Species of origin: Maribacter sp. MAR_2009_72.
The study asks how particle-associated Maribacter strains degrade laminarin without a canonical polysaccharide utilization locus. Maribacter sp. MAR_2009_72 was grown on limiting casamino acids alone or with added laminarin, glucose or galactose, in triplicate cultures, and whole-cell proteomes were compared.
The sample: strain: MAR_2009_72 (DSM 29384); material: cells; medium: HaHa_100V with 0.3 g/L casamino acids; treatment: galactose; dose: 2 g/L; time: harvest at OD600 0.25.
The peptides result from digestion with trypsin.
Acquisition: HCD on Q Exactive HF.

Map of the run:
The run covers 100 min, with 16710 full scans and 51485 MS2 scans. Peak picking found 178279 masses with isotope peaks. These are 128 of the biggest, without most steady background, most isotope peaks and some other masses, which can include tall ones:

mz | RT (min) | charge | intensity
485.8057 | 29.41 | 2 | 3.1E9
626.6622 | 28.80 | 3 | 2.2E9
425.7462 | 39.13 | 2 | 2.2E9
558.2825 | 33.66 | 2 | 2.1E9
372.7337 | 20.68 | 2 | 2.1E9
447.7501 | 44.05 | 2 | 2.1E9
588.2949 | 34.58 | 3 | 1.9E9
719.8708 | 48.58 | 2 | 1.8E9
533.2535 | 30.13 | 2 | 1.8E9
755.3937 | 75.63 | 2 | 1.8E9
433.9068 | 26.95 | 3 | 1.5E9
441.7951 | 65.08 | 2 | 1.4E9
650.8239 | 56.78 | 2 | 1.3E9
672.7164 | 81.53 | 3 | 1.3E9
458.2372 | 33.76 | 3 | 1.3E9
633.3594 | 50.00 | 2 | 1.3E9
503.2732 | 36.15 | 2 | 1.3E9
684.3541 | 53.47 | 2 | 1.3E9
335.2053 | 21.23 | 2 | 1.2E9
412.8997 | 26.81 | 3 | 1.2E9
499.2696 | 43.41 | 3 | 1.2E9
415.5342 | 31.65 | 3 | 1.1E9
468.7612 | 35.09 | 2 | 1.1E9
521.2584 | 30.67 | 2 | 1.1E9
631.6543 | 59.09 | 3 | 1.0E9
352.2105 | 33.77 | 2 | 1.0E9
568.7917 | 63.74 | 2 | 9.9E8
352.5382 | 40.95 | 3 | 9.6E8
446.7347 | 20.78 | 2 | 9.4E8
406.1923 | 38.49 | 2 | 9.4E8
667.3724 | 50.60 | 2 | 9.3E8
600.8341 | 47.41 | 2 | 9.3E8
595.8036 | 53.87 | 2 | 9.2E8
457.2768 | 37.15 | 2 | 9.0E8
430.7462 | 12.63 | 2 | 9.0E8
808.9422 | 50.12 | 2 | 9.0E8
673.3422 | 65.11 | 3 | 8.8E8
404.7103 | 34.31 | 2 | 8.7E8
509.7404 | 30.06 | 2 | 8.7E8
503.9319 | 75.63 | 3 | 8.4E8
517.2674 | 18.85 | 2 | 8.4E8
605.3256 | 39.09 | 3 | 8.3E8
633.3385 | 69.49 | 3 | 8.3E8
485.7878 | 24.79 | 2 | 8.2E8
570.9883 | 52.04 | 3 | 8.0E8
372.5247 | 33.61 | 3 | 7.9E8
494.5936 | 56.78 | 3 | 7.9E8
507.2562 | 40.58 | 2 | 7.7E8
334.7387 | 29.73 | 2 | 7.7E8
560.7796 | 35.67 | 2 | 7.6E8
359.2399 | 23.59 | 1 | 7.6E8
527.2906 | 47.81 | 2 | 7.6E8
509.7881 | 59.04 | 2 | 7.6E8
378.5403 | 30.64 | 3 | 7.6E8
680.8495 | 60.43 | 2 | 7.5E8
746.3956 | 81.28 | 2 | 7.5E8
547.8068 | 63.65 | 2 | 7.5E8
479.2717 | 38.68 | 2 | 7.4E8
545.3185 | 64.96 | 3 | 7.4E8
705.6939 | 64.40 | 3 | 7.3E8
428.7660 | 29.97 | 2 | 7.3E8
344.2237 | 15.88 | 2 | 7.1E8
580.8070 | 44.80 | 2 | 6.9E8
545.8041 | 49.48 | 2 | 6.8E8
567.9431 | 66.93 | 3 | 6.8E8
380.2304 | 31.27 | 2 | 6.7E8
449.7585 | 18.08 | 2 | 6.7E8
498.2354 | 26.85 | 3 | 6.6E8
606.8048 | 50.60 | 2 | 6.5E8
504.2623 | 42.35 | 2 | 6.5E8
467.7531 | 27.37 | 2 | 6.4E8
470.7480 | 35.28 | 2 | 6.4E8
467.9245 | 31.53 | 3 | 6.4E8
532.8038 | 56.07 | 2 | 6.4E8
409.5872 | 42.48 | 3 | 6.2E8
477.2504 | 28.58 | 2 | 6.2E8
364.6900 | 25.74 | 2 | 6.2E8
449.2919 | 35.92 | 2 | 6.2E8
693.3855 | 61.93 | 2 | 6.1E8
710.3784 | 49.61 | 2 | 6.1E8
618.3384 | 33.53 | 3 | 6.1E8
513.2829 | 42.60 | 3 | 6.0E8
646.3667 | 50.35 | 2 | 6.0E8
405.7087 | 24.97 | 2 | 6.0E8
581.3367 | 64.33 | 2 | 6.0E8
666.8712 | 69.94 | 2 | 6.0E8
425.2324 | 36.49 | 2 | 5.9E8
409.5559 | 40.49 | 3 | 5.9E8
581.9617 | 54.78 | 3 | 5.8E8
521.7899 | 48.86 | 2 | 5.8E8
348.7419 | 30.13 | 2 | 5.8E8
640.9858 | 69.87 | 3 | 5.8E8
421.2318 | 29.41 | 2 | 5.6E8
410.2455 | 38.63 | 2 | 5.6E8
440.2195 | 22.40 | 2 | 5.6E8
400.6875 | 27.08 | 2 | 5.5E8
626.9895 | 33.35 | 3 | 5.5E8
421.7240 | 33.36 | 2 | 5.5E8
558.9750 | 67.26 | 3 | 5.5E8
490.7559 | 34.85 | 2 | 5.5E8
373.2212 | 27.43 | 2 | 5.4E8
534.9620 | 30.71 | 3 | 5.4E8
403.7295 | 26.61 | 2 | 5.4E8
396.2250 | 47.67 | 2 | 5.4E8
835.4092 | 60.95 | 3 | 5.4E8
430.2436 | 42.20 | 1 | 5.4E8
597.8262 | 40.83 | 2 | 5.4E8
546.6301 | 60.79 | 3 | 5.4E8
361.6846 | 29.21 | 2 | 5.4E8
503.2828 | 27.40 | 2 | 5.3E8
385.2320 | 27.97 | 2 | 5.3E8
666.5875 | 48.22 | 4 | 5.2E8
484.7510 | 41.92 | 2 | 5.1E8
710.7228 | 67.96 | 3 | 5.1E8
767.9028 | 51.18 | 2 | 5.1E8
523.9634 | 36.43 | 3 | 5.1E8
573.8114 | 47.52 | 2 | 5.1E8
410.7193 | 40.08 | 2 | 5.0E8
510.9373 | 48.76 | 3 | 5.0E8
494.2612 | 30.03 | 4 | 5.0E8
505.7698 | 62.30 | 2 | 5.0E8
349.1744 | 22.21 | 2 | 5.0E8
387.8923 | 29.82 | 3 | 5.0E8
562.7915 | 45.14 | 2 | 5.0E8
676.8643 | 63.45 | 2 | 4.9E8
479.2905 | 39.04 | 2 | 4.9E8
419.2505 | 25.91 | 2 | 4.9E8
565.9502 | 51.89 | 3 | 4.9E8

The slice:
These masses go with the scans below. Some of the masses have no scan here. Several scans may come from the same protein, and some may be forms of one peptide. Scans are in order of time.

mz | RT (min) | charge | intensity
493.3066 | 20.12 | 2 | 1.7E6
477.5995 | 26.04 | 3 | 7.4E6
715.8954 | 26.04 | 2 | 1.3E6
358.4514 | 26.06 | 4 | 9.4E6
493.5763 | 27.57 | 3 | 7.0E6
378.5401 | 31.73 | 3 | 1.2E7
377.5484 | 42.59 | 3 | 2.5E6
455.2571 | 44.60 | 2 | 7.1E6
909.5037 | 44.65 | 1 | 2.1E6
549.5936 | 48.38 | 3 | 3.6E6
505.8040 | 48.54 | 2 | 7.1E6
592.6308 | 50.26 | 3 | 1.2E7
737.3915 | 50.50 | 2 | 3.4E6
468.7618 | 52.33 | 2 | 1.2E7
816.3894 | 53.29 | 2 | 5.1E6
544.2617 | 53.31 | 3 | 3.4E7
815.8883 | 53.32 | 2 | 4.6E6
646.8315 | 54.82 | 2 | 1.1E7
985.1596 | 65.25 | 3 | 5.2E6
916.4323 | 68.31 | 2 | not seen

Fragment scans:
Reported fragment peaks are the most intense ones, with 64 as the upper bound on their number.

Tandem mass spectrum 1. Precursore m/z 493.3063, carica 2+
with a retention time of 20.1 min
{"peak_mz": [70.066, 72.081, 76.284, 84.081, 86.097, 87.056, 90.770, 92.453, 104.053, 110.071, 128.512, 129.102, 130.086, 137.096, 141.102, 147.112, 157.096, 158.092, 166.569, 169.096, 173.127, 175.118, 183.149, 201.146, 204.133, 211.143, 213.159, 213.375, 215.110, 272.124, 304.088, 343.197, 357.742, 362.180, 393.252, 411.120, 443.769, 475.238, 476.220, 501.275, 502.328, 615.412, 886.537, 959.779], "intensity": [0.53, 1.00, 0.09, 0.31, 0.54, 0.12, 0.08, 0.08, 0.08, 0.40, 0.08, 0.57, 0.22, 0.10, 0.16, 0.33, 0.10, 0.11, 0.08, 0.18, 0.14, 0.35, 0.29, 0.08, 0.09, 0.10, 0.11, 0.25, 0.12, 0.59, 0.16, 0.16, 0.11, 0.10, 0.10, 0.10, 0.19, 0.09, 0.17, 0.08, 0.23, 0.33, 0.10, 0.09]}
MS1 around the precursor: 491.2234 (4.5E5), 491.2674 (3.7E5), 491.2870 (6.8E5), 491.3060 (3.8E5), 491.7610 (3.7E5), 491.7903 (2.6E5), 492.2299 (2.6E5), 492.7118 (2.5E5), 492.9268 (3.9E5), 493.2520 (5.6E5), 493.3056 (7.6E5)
Peak assignments: 147.112 -> y1 +K | 502.328 -> y4 +INK | 615.412 -> y5 +I | 357.742 -> y6++ +V | 886.537 -> y8 +GD | 443.769 -> y8++ | 157.096 -> b2 +VG | 272.124 -> b3 +D | 130.086 -> y1-NH3 | 129.102 -> a2 | 213.159 -> int VI | 72.081 -> V immonium | 84.081 -> K-NH3 immonium | 86.097 -> L/I immonium | 87.056 -> N immonium
Sequence: VGDVIINKK
Est. probability: 90%
Alternatives: n/a
Source protein: DUF4834 domain-containing protein (CJ263_00205, A0A223V0T4, Maribacter cobaltidurans)

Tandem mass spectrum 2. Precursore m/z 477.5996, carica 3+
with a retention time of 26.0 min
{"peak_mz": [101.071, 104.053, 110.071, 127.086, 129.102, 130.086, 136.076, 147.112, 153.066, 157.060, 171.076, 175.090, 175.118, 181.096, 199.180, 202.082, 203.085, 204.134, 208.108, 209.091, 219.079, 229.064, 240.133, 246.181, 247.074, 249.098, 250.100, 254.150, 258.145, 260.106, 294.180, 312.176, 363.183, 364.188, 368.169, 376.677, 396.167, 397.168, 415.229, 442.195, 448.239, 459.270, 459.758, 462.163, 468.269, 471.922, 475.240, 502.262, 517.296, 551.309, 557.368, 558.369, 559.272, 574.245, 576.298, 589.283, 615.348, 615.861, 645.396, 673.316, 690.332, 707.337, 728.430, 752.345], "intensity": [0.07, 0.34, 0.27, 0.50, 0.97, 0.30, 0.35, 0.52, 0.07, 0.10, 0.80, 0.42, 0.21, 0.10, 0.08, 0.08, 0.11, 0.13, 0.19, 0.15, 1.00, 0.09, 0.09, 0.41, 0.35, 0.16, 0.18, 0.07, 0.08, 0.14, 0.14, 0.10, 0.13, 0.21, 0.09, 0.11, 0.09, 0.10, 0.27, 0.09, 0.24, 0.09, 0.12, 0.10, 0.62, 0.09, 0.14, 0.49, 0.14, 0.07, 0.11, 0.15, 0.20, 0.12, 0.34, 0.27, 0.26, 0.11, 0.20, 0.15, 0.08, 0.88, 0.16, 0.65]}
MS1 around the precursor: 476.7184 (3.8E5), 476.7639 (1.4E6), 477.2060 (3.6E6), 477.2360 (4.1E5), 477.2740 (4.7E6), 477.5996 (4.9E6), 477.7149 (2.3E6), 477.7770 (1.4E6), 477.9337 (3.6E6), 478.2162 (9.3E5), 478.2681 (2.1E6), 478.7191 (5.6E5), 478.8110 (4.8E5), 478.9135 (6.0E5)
Peak assignments: 147.112 -> y1 +K | 517.296 -> y4 +EIQ | 645.396 -> y5 +K | 551.309 -> y9++ | 202.082 -> b2 +SN | 574.245 -> b5 +KED | 673.316 -> b6 +V | 129.102 -> y1-H2O | 130.086 -> y1-NH3 | 258.145 -> y2-NH3 | 442.195 -> b4-NH3 | 471.922 -> prec-NH3+++ | 101.071 -> Q immonium
Sequence: SNKEDVIKEIQK
Est. probability: 90%
Alternatives: n/a

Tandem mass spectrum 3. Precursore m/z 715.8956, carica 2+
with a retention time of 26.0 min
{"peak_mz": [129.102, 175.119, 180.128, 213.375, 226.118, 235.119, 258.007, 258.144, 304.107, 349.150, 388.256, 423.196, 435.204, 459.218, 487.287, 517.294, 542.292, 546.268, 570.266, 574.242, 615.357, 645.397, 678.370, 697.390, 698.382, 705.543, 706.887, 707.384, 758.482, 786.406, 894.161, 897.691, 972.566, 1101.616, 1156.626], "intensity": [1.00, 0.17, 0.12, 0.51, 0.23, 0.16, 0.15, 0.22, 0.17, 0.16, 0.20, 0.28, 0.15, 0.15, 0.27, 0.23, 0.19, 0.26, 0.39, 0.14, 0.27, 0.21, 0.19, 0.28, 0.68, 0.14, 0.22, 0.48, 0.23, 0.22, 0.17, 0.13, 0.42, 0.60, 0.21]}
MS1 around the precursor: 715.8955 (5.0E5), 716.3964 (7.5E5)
Same neutral mass as scan 2, in a different charge state and at about the same time. The peaks in common include that scan's b5, y4 and y5.
Peak assignments: 388.256 -> y3 +IQK | 517.294 -> y4 +E | 645.397 -> y5 +K | 758.482 -> y6 +I | 972.566 -> y8 +DV | 1101.616 -> y9 +E | 615.357 -> y10++ +K | 459.218 -> b4 | 574.242 -> b5 +D | 786.406 -> b7 +VI | 1156.626 -> b10 +KEI | 129.102 -> y1-H2O | 258.144 -> y2-NH3 | 706.887 -> prec-H2O++ | 707.384 -> prec-NH3++
Sequence: SNKEDVIKEIQK
Est. probability: 99%
Alternatives: n/a

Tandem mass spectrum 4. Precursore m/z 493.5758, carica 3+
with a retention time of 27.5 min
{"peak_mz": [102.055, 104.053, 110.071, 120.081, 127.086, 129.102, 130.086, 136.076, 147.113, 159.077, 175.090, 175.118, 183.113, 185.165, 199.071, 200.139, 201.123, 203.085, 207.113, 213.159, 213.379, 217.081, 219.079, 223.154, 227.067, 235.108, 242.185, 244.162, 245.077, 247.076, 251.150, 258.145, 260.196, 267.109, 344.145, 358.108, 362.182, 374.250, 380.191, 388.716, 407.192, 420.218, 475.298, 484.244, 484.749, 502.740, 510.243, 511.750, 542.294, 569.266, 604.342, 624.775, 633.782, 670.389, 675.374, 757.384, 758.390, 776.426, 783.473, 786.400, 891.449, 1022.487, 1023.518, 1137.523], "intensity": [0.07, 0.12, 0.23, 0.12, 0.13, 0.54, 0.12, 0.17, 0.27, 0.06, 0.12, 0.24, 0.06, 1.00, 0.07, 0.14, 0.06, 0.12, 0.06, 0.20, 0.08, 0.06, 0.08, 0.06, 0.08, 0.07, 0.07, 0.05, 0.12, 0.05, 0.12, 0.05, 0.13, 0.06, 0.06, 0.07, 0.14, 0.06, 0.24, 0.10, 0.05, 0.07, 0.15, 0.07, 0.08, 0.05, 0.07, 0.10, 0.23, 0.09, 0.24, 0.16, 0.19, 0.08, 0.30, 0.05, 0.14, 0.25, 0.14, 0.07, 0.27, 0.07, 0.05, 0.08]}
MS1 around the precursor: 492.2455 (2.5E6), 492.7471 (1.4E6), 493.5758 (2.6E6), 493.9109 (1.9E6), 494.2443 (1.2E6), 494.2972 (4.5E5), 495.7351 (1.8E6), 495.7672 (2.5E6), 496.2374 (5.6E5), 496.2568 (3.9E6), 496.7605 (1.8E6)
Peak assignments: 175.118 -> y1 +R | 374.250 -> y3 +AK | 475.298 -> y4 +T | 604.342 -> y5 +E | 675.374 -> y6 +A | 776.426 -> y7 +T | 388.716 -> y7++ | 891.449 -> y8 +D | 1022.487 -> y9 +M | 511.750 -> y9++ | 1137.523 -> y10 +D | 569.266 -> y10++ | 633.782 -> y11++ +E | 213.159 -> b2 +LV | 502.740 -> y9-H2O++ | 624.775 -> y11-H2O++ | 185.165 -> a2 | 199.071 -> int DT-H2O | 200.139 -> int AK | 217.081 -> int DT | 219.079 -> int DM-CO | 227.067 -> int ED-H2O | 245.077 -> int ED | 247.076 -> int DM | 344.145 -> int VED | 102.055 -> E immonium | 104.053 -> M immonium
Sequence: LVEDMDTAETAKR
Est. probability: 99%
Alternatives: n/a

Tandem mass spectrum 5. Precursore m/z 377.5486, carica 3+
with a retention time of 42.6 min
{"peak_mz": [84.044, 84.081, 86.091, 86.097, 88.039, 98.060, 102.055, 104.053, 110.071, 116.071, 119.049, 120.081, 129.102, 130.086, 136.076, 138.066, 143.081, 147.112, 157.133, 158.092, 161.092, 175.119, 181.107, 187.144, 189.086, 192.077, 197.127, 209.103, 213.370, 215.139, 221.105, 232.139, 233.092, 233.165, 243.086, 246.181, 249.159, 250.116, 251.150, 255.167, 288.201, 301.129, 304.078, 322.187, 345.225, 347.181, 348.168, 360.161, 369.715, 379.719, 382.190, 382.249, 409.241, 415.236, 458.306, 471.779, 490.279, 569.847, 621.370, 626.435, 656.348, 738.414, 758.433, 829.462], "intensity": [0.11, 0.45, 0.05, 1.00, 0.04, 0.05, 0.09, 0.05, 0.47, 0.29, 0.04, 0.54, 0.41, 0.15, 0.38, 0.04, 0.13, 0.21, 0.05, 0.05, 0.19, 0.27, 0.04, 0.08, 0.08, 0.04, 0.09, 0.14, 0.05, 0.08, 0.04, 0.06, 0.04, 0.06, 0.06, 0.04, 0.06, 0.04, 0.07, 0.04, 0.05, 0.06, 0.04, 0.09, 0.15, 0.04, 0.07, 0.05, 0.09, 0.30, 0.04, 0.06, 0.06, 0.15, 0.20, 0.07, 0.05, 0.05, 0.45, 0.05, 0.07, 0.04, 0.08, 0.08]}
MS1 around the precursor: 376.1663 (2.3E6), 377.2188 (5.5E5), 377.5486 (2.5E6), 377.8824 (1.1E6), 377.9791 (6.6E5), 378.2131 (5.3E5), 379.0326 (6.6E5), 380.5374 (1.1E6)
Peak assignments: 175.119 -> y1 +R | 232.139 -> y2 +G | 345.225 -> y3 +L | 458.306 -> y4 +I | 621.370 -> y5 +Y | 758.433 -> y6 +H | 379.719 -> y6++ | 829.462 -> y7 +A | 415.236 -> y7++ | 471.779 -> y8++ +I | 189.086 -> b2 +ST | 158.092 -> y1-NH3 | 161.092 -> a2 | 181.107 -> int AH-CO | 187.144 -> int TI-CO | 197.127 -> int TI-H2O | 209.103 -> int AH | 215.139 -> int TI | 301.129 -> int HY | 322.187 -> int IAH | 86.097 -> L/I immonium | 110.071 -> H immonium | 136.076 -> Y immonium
Sequence: STIAHYILGR
Est. probability: 99%
Alternatives: n/a
Source protein: ABC-2 type transport system permease protein (SAMN05192540_1204, A0A1H4L782, Maribacter dokdonensis)

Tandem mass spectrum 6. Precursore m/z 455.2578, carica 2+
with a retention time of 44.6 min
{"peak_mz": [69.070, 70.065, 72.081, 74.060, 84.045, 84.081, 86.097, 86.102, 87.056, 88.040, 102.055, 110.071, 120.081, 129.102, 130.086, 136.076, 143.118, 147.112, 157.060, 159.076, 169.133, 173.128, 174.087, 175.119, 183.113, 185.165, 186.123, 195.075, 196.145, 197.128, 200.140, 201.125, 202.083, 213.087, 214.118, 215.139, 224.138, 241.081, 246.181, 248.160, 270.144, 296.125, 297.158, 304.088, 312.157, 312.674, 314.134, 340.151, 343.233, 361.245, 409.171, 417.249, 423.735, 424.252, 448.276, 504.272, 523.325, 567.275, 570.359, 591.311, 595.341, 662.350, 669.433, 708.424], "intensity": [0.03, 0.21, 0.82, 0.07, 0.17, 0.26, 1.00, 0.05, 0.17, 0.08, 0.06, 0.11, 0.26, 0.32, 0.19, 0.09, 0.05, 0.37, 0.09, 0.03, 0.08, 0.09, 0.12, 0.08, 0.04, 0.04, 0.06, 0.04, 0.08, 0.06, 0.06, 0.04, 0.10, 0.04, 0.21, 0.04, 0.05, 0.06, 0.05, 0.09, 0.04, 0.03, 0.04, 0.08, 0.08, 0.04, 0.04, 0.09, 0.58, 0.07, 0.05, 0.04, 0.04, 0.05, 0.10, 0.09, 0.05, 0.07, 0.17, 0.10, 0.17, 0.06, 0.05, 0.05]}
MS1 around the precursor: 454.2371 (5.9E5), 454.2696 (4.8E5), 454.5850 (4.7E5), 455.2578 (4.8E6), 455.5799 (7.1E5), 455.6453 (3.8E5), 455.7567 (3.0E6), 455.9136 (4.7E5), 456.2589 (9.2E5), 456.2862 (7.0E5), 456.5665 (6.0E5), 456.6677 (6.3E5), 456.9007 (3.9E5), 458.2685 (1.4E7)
Peak assignments: 147.112 -> y1 +K | 248.160 -> y2 +T | 361.245 -> y3 +I | 448.276 -> y4 +S | 595.341 -> y5 +F | 708.424 -> y6 +L | 202.083 -> b2 +NS | 662.350 -> b6 | 129.102 -> y1-H2O | 130.086 -> y1-NH3 | 343.233 -> y3-H2O | 297.158 -> b3-H2O | 87.056 -> a1 | 174.087 -> a2 | 173.128 -> int SL-CO | 183.113 -> int SL-H2O | 197.128 -> int IT-H2O | 201.125 -> int SL | 215.139 -> int IT | 74.060 -> T immonium | 84.081 -> K-NH3 immonium | 86.097 -> L/I immonium | 120.081 -> F immonium
Sequence: NSLFSITK
Est. probability: 90%
Alternatives: n/a
Source protein: dTDP-Rha--alpha-D-GlcNAc-pyrophosphate polyprenol alpha-3-L-rhamnosyltransferase (CJ263_20595, A0A223VAZ6, Maribacter cobaltidurans)

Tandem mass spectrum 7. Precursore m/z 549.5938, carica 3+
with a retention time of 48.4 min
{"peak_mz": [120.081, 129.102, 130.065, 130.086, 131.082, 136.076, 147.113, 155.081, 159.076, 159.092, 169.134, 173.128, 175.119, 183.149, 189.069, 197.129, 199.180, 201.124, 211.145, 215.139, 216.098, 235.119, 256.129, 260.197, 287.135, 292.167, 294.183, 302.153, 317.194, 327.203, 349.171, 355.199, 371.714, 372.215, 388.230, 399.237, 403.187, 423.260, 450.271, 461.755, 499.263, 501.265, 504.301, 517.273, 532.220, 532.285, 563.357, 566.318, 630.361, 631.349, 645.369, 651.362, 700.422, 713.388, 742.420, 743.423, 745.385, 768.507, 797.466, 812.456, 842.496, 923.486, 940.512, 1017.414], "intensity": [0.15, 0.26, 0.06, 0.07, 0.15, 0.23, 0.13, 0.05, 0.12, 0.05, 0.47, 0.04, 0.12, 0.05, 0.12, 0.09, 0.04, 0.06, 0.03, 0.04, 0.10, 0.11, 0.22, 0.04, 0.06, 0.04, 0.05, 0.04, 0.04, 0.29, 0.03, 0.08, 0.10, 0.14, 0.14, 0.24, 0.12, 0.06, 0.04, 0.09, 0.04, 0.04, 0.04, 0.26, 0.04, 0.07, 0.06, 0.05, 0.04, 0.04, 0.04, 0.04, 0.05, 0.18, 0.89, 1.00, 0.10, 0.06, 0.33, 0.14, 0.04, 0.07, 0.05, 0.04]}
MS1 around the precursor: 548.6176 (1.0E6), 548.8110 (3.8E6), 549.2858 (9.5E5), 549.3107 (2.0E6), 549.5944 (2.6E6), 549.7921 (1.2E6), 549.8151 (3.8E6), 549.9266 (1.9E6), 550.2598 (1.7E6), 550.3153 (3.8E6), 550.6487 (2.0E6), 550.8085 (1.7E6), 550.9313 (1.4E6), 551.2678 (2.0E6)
Peak assignments: 175.119 -> y1 +R | 317.194 -> y3 +AA | 388.230 -> y4 +A | 517.273 -> y5 +E | 630.361 -> y6 +I | 745.385 -> y7 +D | 292.167 -> b2 +YK | 1017.414 -> b7 | 499.263 -> y5-H2O | 136.076 -> Y immonium | 159.092 -> W immonium
Sequence: YKYNWM(ox)DIEAAAR
Est. probability: 90%
Alternatives: n/a

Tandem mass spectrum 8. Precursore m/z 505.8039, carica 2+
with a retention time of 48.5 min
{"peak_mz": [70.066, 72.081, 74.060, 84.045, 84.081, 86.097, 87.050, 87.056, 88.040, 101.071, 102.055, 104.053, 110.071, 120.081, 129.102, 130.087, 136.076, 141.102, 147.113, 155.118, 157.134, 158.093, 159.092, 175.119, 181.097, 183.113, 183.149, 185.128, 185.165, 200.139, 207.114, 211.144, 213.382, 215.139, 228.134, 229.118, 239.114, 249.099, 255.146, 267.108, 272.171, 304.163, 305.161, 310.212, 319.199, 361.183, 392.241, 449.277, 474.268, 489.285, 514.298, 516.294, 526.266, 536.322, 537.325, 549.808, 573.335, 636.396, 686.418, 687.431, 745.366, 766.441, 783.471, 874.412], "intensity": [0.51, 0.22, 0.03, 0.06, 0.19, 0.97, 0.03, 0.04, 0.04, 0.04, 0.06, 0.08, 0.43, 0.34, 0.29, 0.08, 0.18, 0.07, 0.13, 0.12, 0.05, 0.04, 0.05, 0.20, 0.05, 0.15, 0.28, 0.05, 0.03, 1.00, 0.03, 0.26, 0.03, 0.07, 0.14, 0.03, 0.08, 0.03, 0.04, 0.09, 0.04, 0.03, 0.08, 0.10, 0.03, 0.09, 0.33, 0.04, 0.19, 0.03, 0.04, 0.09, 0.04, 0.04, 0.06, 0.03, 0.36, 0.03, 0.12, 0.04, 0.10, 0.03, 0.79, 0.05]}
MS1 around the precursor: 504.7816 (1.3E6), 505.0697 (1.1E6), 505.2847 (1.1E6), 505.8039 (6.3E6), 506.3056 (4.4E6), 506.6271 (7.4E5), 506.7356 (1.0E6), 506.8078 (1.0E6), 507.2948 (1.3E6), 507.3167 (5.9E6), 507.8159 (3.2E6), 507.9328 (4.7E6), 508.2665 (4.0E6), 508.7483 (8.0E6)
Peak assignments: 175.119 -> y1 +R | 304.163 -> y2 +E | 361.183 -> y3 +G | 474.268 -> y4 +L | 573.335 -> y5 +V | 686.418 -> y6 +L | 783.471 -> y7 +P | 392.241 -> y7++ | 228.134 -> b2 +NI | 158.093 -> y1-NH3 | 766.441 -> y7-NH3 | 87.056 -> a1 | 200.139 -> a2 | 183.149 -> int IP-CO | 211.144 -> int IP | 310.212 -> int PLV | 70.066 -> P immonium | 72.081 -> V immonium | 84.045 -> E-H2O immonium | 86.097 -> L/I immonium | 102.055 -> E immonium
Sequence: NIPLVLGER
Est. probability: 99%
Alternatives: n/a
Source protein: TonB-dependent Receptor Plug Domain (SAMN05192540_1414, A0A1H4LT70, Maribacter dokdonensis)

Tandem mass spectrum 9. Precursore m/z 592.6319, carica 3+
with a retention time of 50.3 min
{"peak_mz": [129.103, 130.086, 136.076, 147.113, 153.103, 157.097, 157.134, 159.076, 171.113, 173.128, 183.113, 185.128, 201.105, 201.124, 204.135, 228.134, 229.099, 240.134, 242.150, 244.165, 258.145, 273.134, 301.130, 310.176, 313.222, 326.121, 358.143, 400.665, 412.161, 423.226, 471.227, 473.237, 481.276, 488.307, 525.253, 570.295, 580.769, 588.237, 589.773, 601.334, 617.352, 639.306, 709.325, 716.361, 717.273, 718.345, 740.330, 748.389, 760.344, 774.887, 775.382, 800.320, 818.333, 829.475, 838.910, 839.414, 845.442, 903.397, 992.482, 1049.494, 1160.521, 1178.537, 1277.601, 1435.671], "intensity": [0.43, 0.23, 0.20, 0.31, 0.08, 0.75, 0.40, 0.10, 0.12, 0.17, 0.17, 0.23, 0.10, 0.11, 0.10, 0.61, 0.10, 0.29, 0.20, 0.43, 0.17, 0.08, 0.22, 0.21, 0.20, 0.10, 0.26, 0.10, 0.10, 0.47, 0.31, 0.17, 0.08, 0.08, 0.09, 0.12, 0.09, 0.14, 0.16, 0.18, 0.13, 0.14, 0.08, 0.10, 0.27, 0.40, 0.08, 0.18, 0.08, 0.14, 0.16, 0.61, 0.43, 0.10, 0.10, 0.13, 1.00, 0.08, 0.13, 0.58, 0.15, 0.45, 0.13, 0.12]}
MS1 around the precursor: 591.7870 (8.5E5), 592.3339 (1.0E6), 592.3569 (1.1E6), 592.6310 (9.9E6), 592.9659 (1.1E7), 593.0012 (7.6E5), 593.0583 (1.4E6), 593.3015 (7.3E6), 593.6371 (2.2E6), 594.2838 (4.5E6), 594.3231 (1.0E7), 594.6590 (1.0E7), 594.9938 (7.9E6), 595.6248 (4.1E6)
Peak assignments: 147.113 -> y1 +K | 310.176 -> y2 +Y | 473.237 -> y3 +Y | 601.334 -> y4 +K | 716.361 -> y5 +D | 992.482 -> y7 +FE | 1049.494 -> y8 +G | 525.253 -> y8++ | 1178.537 -> y9 +E | 589.773 -> y9++ | 1277.601 -> y10 +V | 639.306 -> y10++ | 1435.671 -> y12 +GT | 718.345 -> y12++ | 774.887 -> y13++ +I | 838.910 -> y15++ +GA | 157.097 -> b2 +VG | 228.134 -> b3 +A | 130.086 -> y1-NH3 | 1160.521 -> y9-H2O | 580.769 -> y9-H2O++ | 481.276 -> b6-H2O | 129.103 -> a2 | 157.134 -> int AI-CO | 159.076 -> int GT | 171.113 -> int IG | 173.128 -> int TV-CO | 183.113 -> int TV-H2O | 185.128 -> int AI | 201.124 -> int TV | 240.134 -> int GTV-H2O | 242.150 -> int GAI | 258.145 -> int GTV | 136.076 -> Y immonium | 775.382 -> y13++ isotope | 839.414 -> y15++ isotope
Sequence: VGAIGTVEGFEDKYYK
Est. probability: 99%
Alternatives: n/a

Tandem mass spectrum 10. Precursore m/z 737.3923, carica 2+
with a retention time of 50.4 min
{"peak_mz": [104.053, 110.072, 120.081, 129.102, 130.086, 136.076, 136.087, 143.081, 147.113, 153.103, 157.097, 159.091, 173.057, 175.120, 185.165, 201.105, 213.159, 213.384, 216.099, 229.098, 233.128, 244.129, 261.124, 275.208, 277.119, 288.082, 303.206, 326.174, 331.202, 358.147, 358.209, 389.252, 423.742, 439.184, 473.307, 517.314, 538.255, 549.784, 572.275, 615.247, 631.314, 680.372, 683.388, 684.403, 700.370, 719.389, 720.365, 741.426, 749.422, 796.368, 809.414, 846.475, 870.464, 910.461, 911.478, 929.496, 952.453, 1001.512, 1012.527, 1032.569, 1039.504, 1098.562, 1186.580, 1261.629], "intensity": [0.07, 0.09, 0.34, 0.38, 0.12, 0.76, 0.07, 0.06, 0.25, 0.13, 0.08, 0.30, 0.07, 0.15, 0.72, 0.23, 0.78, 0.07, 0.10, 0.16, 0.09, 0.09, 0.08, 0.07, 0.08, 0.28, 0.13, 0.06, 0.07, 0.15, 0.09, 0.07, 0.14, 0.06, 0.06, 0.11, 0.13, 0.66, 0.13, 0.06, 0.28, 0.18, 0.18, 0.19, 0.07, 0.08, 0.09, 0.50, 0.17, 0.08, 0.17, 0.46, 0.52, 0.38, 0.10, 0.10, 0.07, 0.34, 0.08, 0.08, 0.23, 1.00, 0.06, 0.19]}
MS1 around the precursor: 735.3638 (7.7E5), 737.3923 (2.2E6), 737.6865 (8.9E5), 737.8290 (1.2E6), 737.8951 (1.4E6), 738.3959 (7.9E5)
Peak assignments: 147.113 -> y1 +K | 303.206 -> y3 +GV | 473.307 -> y5 +GL | 684.403 -> y7 +PN | 741.426 -> y8 +G | 870.464 -> y9 +E | 1001.512 -> y10 +M | 1098.562 -> y11 +P | 549.784 -> y11++ | 1261.629 -> y12 +Y | 631.314 -> y12++ | 213.159 -> b2 +VI | 129.102 -> y1-H2O | 130.086 -> y1-NH3 | 358.209 -> b3-H2O | 185.165 -> a2 | 157.097 -> int GV | 201.105 -> int PM-CO | 229.098 -> int PM | 233.128 -> int YP-CO | 261.124 -> int YP | 104.053 -> M immonium | 136.076 -> Y immonium
Sequence: VIYPMEGPNGLGVK
Est. probability: 99%
Alternatives: n/a

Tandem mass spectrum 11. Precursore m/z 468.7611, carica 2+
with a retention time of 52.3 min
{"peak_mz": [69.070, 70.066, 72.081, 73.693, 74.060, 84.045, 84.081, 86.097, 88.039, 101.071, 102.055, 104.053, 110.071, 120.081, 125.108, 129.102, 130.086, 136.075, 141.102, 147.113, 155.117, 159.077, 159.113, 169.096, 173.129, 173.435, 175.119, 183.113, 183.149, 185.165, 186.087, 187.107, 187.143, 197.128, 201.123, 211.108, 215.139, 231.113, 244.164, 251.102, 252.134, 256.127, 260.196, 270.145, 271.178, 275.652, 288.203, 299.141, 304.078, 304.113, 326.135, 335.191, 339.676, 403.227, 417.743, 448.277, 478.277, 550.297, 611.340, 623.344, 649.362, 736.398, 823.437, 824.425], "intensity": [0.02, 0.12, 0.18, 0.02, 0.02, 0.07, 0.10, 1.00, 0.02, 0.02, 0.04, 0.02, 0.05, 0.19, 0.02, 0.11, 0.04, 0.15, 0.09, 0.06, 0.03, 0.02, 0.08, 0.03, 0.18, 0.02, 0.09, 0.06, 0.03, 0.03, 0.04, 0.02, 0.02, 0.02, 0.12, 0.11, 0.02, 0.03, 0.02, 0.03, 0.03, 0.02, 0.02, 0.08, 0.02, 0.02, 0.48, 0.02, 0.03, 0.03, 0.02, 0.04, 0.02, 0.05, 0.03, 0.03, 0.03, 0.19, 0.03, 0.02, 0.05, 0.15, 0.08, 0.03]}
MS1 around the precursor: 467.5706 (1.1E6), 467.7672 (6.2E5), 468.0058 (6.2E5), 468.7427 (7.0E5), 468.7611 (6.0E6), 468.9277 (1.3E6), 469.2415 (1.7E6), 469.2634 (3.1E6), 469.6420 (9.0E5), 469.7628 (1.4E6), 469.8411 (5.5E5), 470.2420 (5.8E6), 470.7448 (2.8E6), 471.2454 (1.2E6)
Peak assignments: 175.119 -> y1 +R | 288.203 -> y2 +I | 403.227 -> y3 +D | 550.297 -> y4 +F | 275.652 -> y4++ | 649.362 -> y5 +V | 736.398 -> y6 +S | 823.437 -> y7 +S | 201.123 -> b2 +LS | 271.178 -> y2-NH3 | 183.113 -> b2-H2O | 270.145 -> b3-H2O | 173.129 -> a2 | 159.113 -> int SV-CO | 169.096 -> int SV-H2O | 187.107 -> int SV | 72.081 -> V immonium | 86.097 -> L/I immonium | 88.039 -> D immonium | 120.081 -> F immonium
Sequence: LSSVFDIR
Est. probability: 99%
Alternatives: n/a
Source protein: TonB-dependent Receptor Plug Domain (SAMN05192540_1414, A0A1H4LT70, Maribacter dokdonensis)

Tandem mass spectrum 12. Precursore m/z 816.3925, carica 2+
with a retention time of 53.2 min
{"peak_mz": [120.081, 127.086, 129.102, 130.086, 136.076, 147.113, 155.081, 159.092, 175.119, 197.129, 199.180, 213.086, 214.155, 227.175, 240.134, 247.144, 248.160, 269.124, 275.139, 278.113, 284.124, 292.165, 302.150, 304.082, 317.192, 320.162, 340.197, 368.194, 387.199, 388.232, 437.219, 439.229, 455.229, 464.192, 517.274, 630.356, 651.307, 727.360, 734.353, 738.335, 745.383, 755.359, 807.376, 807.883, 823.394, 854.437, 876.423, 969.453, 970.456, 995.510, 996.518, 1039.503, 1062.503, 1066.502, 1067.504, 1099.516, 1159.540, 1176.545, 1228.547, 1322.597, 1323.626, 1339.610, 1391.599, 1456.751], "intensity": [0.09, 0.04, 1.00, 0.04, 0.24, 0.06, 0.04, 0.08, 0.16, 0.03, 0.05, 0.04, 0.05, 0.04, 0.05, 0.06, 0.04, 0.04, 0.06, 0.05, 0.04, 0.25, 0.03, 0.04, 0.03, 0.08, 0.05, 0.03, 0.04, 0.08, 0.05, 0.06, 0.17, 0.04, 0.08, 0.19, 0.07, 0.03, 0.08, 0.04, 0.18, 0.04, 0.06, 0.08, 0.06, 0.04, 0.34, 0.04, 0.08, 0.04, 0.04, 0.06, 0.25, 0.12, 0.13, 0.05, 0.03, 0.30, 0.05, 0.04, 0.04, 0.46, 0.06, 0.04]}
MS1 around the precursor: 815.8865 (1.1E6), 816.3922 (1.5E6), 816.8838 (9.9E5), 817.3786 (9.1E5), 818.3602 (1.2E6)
Peak assignments: 175.119 -> y1 +R | 317.192 -> y3 +AA | 388.232 -> y4 +A | 517.274 -> y5 +E | 630.356 -> y6 +I | 745.383 -> y7 +D | 876.423 -> y8 +M | 1062.503 -> y9 +W | 1176.545 -> y10 +N | 1339.610 -> y11 +Y | 734.353 -> y12++ +K | 292.165 -> b2 +YK | 455.229 -> b3 +Y | 275.139 -> b2-NH3 | 437.219 -> b3-H2O | 807.376 -> prec-NH3++ | 278.113 -> int YN | 464.192 -> int YNW | 136.076 -> Y immonium | 159.092 -> W immonium | 807.883 -> prec-NH3++ isotope
Sequence: YKYNWMDIEAAAR as its M+1 isotope
Est. probability: 99%
Alternatives: n/a

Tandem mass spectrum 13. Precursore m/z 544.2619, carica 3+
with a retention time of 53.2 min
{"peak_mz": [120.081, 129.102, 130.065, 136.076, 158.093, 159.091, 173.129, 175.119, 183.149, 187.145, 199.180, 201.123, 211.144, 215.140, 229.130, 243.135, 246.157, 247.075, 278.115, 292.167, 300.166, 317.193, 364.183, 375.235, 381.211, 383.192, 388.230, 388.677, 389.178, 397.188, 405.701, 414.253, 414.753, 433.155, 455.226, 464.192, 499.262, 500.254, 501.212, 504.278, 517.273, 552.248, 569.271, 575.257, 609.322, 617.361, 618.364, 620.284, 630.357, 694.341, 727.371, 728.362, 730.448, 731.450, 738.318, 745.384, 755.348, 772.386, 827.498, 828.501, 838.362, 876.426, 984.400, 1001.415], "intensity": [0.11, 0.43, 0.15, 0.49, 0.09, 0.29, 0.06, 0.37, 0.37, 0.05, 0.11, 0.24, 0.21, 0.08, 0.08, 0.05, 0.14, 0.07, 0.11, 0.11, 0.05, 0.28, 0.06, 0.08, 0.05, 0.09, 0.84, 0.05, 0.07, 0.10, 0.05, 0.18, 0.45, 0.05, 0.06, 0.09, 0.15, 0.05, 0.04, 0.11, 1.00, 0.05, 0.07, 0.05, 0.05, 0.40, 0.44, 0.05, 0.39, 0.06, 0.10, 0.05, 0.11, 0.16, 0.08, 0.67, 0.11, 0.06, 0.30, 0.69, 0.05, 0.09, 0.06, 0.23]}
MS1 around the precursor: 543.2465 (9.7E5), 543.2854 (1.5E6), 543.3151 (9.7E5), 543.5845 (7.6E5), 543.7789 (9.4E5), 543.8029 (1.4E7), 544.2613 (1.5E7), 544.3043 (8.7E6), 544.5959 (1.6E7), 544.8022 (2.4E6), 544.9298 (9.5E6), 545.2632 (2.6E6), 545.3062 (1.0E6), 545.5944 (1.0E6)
Relative to scan 7, the neutral mass is about 16.00 Da lighter. The peaks in common include scan 7's b2, y1, y3, y4, y5, y6 and y7. Shifted by that mass: scan 7's b7 to 1001.415.
Peak assignments: 175.119 -> y1 +R | 246.157 -> y2 +A | 317.193 -> y3 +A | 388.230 -> y4 +A | 517.273 -> y5 +E | 630.357 -> y6 +I | 745.384 -> y7 +D | 876.426 -> y8 +M | 292.167 -> b2 +YK | 455.226 -> b3 +Y | 569.271 -> b4 +N | 755.348 -> b5 +W | 1001.415 -> b7 +MD | 501.212 -> b7++ | 158.093 -> y1-NH3 | 229.130 -> y2-NH3 | 300.166 -> y3-NH3 | 499.262 -> y5-H2O | 727.371 -> y7-H2O | 728.362 -> y7-NH3 | 552.248 -> b4-NH3 | 738.318 -> b5-NH3 | 984.400 -> b7-NH3 | 215.140 -> int IE-CO | 243.135 -> int IE | 247.075 -> int MD | 278.115 -> int YN | 433.155 -> int WMD | 464.192 -> int YNW | 136.076 -> Y immonium | 159.091 -> W immonium
Sequence: YKYNWMDIEAAAR
Est. probability: 98%
Alternatives: n/a

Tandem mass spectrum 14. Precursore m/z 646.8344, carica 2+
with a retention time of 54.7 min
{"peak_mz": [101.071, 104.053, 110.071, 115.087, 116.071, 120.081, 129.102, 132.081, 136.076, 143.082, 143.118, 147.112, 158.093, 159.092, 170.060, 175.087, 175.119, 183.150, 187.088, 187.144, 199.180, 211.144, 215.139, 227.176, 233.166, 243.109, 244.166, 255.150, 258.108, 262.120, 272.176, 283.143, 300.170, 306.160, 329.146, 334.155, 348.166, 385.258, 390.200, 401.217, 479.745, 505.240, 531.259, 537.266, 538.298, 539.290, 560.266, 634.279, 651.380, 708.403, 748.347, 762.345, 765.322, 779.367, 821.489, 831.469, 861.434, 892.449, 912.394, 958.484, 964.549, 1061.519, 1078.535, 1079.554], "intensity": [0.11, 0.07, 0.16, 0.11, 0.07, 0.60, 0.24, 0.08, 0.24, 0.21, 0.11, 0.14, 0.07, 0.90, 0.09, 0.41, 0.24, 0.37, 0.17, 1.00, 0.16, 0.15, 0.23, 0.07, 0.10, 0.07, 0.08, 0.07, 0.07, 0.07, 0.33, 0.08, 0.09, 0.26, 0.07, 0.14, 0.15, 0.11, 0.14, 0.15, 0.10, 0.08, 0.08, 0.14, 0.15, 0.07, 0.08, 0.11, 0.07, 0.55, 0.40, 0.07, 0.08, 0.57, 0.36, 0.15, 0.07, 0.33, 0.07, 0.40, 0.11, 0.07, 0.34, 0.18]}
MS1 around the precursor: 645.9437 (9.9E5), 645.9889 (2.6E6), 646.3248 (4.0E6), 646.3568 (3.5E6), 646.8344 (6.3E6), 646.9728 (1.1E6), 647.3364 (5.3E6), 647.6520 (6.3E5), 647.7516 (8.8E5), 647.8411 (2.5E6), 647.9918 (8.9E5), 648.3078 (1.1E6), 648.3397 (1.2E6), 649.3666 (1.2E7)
Peak assignments: 147.112 -> y1 +K | 390.200 -> y3 +NE | 537.266 -> y4 +F | 779.367 -> y6 +NQ | 892.449 -> y7 +I | 1078.535 -> y8 +W | 215.139 -> b2 +TL | 401.217 -> b3 +W | 129.102 -> y1-H2O | 762.345 -> y6-NH3 | 531.259 -> y8-NH3++ | 187.144 -> a2 | 101.071 -> Q immonium | 120.081 -> F immonium | 159.092 -> W immonium
Sequence: TLWINQFNEK
Est. probability: 99%
Alternatives: n/a

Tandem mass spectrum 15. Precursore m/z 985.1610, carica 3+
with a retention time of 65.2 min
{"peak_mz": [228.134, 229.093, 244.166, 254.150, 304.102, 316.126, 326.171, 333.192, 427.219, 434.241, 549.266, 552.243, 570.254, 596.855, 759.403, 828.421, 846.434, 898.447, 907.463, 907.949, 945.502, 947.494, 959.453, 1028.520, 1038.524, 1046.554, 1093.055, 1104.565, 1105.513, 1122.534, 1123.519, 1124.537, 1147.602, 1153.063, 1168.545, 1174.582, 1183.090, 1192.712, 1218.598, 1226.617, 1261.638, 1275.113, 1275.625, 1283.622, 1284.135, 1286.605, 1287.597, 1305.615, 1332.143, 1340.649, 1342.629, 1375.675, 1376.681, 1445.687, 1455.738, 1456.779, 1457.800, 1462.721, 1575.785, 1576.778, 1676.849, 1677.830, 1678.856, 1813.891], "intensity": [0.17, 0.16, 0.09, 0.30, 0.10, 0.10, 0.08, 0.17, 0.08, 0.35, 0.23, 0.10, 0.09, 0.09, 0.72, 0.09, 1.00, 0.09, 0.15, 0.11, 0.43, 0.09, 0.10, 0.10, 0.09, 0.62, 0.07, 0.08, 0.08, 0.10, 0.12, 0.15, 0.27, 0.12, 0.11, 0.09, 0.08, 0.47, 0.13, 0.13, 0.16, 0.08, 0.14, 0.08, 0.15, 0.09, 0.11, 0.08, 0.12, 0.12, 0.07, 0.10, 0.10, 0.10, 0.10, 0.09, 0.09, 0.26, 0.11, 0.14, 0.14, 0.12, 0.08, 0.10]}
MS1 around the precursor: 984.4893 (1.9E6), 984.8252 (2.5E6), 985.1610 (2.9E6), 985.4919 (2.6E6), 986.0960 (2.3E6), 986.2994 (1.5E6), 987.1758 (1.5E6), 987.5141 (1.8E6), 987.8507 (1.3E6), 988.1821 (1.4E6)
Peak assignments: 333.192 -> y2 +WK | 434.241 -> y3 +T | 549.266 -> y4 +D | 759.403 -> y6 +PI | 846.434 -> y7 +S | 945.502 -> y8 +V | 1046.554 -> y9 +T | 1147.602 -> y10 +T | 1261.638 -> y11 +N | 1375.675 -> y12 +N | 1462.721 -> y13 +S | 1575.785 -> y14 +L | 1676.849 -> y15 +T | 1813.891 -> y16 +H | 907.463 -> y16++ | 1183.090 -> y20++ | 1226.617 -> y21++ +S | 1283.622 -> y22++ +N | 1340.649 -> y23++ +N | 1275.625 -> b11 | 1376.681 -> b12 +T | 1576.778 -> b14 +LS | 828.421 -> y7-H2O | 1445.687 -> y13-NH3 | 898.447 -> y16-H2O++ | 1028.520 -> y18-H2O++ | 1093.055 -> y19-NH3++ | 1174.582 -> y20-NH3++ | 1275.113 -> y22-NH3++ | 1332.143 -> y23-NH3++ | 254.150 -> b3-H2O | 570.254 -> b6-NH3 | 244.166 -> a3 | 228.134 -> int IN | 229.093 -> int NN | 316.126 -> int NNS | 326.171 -> int PID | 427.219 -> int PIDT
Sequence: ASINNSYQFLHTLSNNTTVSPIDTWK as its M+2 isotope
Est. probability: 70%
Alternatives: ASLNNSYQFLHTLSNNTTVSPIDTWK as its M+2 isotope (prob. 30%)
Leucine and isoleucine cannot be told apart here.
Source protein: TonB-dependent Receptor Plug Domain (SAMN05192540_1414, A0A1H4LT70, Maribacter dokdonensis)

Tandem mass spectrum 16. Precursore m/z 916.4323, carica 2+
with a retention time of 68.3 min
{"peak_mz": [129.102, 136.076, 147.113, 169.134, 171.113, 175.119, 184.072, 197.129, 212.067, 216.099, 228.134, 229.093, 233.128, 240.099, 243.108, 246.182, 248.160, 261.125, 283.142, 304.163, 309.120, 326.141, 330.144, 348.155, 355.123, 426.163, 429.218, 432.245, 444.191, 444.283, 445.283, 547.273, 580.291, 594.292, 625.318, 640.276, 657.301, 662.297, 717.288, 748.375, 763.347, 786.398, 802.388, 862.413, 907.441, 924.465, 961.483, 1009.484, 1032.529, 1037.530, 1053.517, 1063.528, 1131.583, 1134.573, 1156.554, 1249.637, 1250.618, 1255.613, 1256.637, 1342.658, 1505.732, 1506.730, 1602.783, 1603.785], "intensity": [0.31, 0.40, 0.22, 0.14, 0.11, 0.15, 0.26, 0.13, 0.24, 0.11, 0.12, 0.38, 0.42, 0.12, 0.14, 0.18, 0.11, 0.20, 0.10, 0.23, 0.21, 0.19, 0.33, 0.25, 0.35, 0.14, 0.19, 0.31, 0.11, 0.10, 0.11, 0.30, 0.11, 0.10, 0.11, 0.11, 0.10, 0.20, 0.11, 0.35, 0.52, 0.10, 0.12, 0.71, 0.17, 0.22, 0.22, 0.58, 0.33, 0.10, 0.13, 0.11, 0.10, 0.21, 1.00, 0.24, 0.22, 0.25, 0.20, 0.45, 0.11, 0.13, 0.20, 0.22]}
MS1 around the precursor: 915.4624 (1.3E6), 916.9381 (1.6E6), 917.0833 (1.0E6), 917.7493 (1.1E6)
Peak assignments: 147.113 -> y1 +K | 246.182 -> y2 +V | 432.245 -> y4 +GE | 547.273 -> y5 +D | 662.297 -> y6 +D | 763.347 -> y7 +T | 862.413 -> y8 +V | 1009.484 -> y9 +F | 1156.554 -> y10 +F | 1255.613 -> y11 +V | 1342.658 -> y12 +S | 1505.732 -> y13 +Y | 1602.783 -> y14 +P | 229.093 -> b2 +NN | 326.141 -> b3 +P | 129.102 -> y1-H2O | 212.067 -> b2-NH3 | 309.120 -> b3-NH3 | 657.301 -> b6-H2O | 233.128 -> int PY-CO | 261.125 -> int PY | 330.144 -> int PYS-H2O | 348.155 -> int PYS | 594.292 -> int PYSVF | 136.076 -> Y immonium | 1506.730 -> y13 isotope | 1603.785 -> y14 isotope
Sequence: NNPYSVFFVTDDGEVK as its M+1 isotope
Est. probability: 99%
Alternatives: n/a
Source protein: TonB-dependent Receptor Plug Domain (SAMN05192540_1414, A0A1H4LT70, Maribacter dokdonensis)

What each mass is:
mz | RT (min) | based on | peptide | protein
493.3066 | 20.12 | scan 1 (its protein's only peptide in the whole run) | VGDVIINKK | DUF4834 domain-containing protein (A0A223V0T4) (rests on one peptide)
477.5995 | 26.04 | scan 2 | SNKEDVIKEIQK | -
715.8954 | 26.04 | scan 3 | SNKEDVIKEIQK | -
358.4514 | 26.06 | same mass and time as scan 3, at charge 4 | SNKEDVIKEIQK | -
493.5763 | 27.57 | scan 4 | LVEDMDTAETAKR | -
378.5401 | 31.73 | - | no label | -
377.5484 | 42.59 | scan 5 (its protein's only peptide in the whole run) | STIAHYILGR | ABC-2 type transport system permease protein (A0A1H4L782) (rests on one peptide)
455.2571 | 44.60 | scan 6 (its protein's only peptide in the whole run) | NSLFSITK | dTDP-Rha--alpha-D-GlcNAc-pyrophosphate polyprenol alpha-3-L-rhamnosyltransferase (A0A223VAZ6) (rests on one peptide)
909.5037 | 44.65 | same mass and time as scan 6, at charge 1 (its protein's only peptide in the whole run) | NSLFSITK | dTDP-Rha--alpha-D-GlcNAc-pyrophosphate polyprenol alpha-3-L-rhamnosyltransferase (A0A223VAZ6) (rests on one peptide)
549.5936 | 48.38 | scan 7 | YKYNWM(ox)DIEAAAR | -
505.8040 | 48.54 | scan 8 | NIPLVLGER | TonB-dependent Receptor Plug Domain (A0A1H4LT70)
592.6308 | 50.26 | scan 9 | VGAIGTVEGFEDKYYK | -
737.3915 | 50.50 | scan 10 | VIYPMEGPNGLGVK | -
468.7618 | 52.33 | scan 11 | LSSVFDIR | TonB-dependent Receptor Plug Domain (A0A1H4LT70)
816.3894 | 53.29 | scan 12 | YKYNWMDIEAAAR as its M+1 isotope | -
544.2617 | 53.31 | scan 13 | YKYNWMDIEAAAR | -
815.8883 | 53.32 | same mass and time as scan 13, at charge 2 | YKYNWMDIEAAAR | -
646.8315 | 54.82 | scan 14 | TLWINQFNEK | -
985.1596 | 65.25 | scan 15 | ASINNSYQFLHTLSNNTTVSPIDTWK as its M+2 isotope (I or L uncertain) | TonB-dependent Receptor Plug Domain (A0A1H4LT70)
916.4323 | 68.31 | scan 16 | NNPYSVFFVTDDGEVK as its M+1 isotope | TonB-dependent Receptor Plug Domain (A0A1H4LT70)

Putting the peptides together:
- Scans 8, 11, 15 and 16: 4 peptides of TonB-dependent Receptor Plug Domain (SAMN05192540_1414, A0A1H4LT70, Maribacter dokdonensis). These scans cover residues 299-307, 384-391, 680-705 and 914-929 of its 949 residues.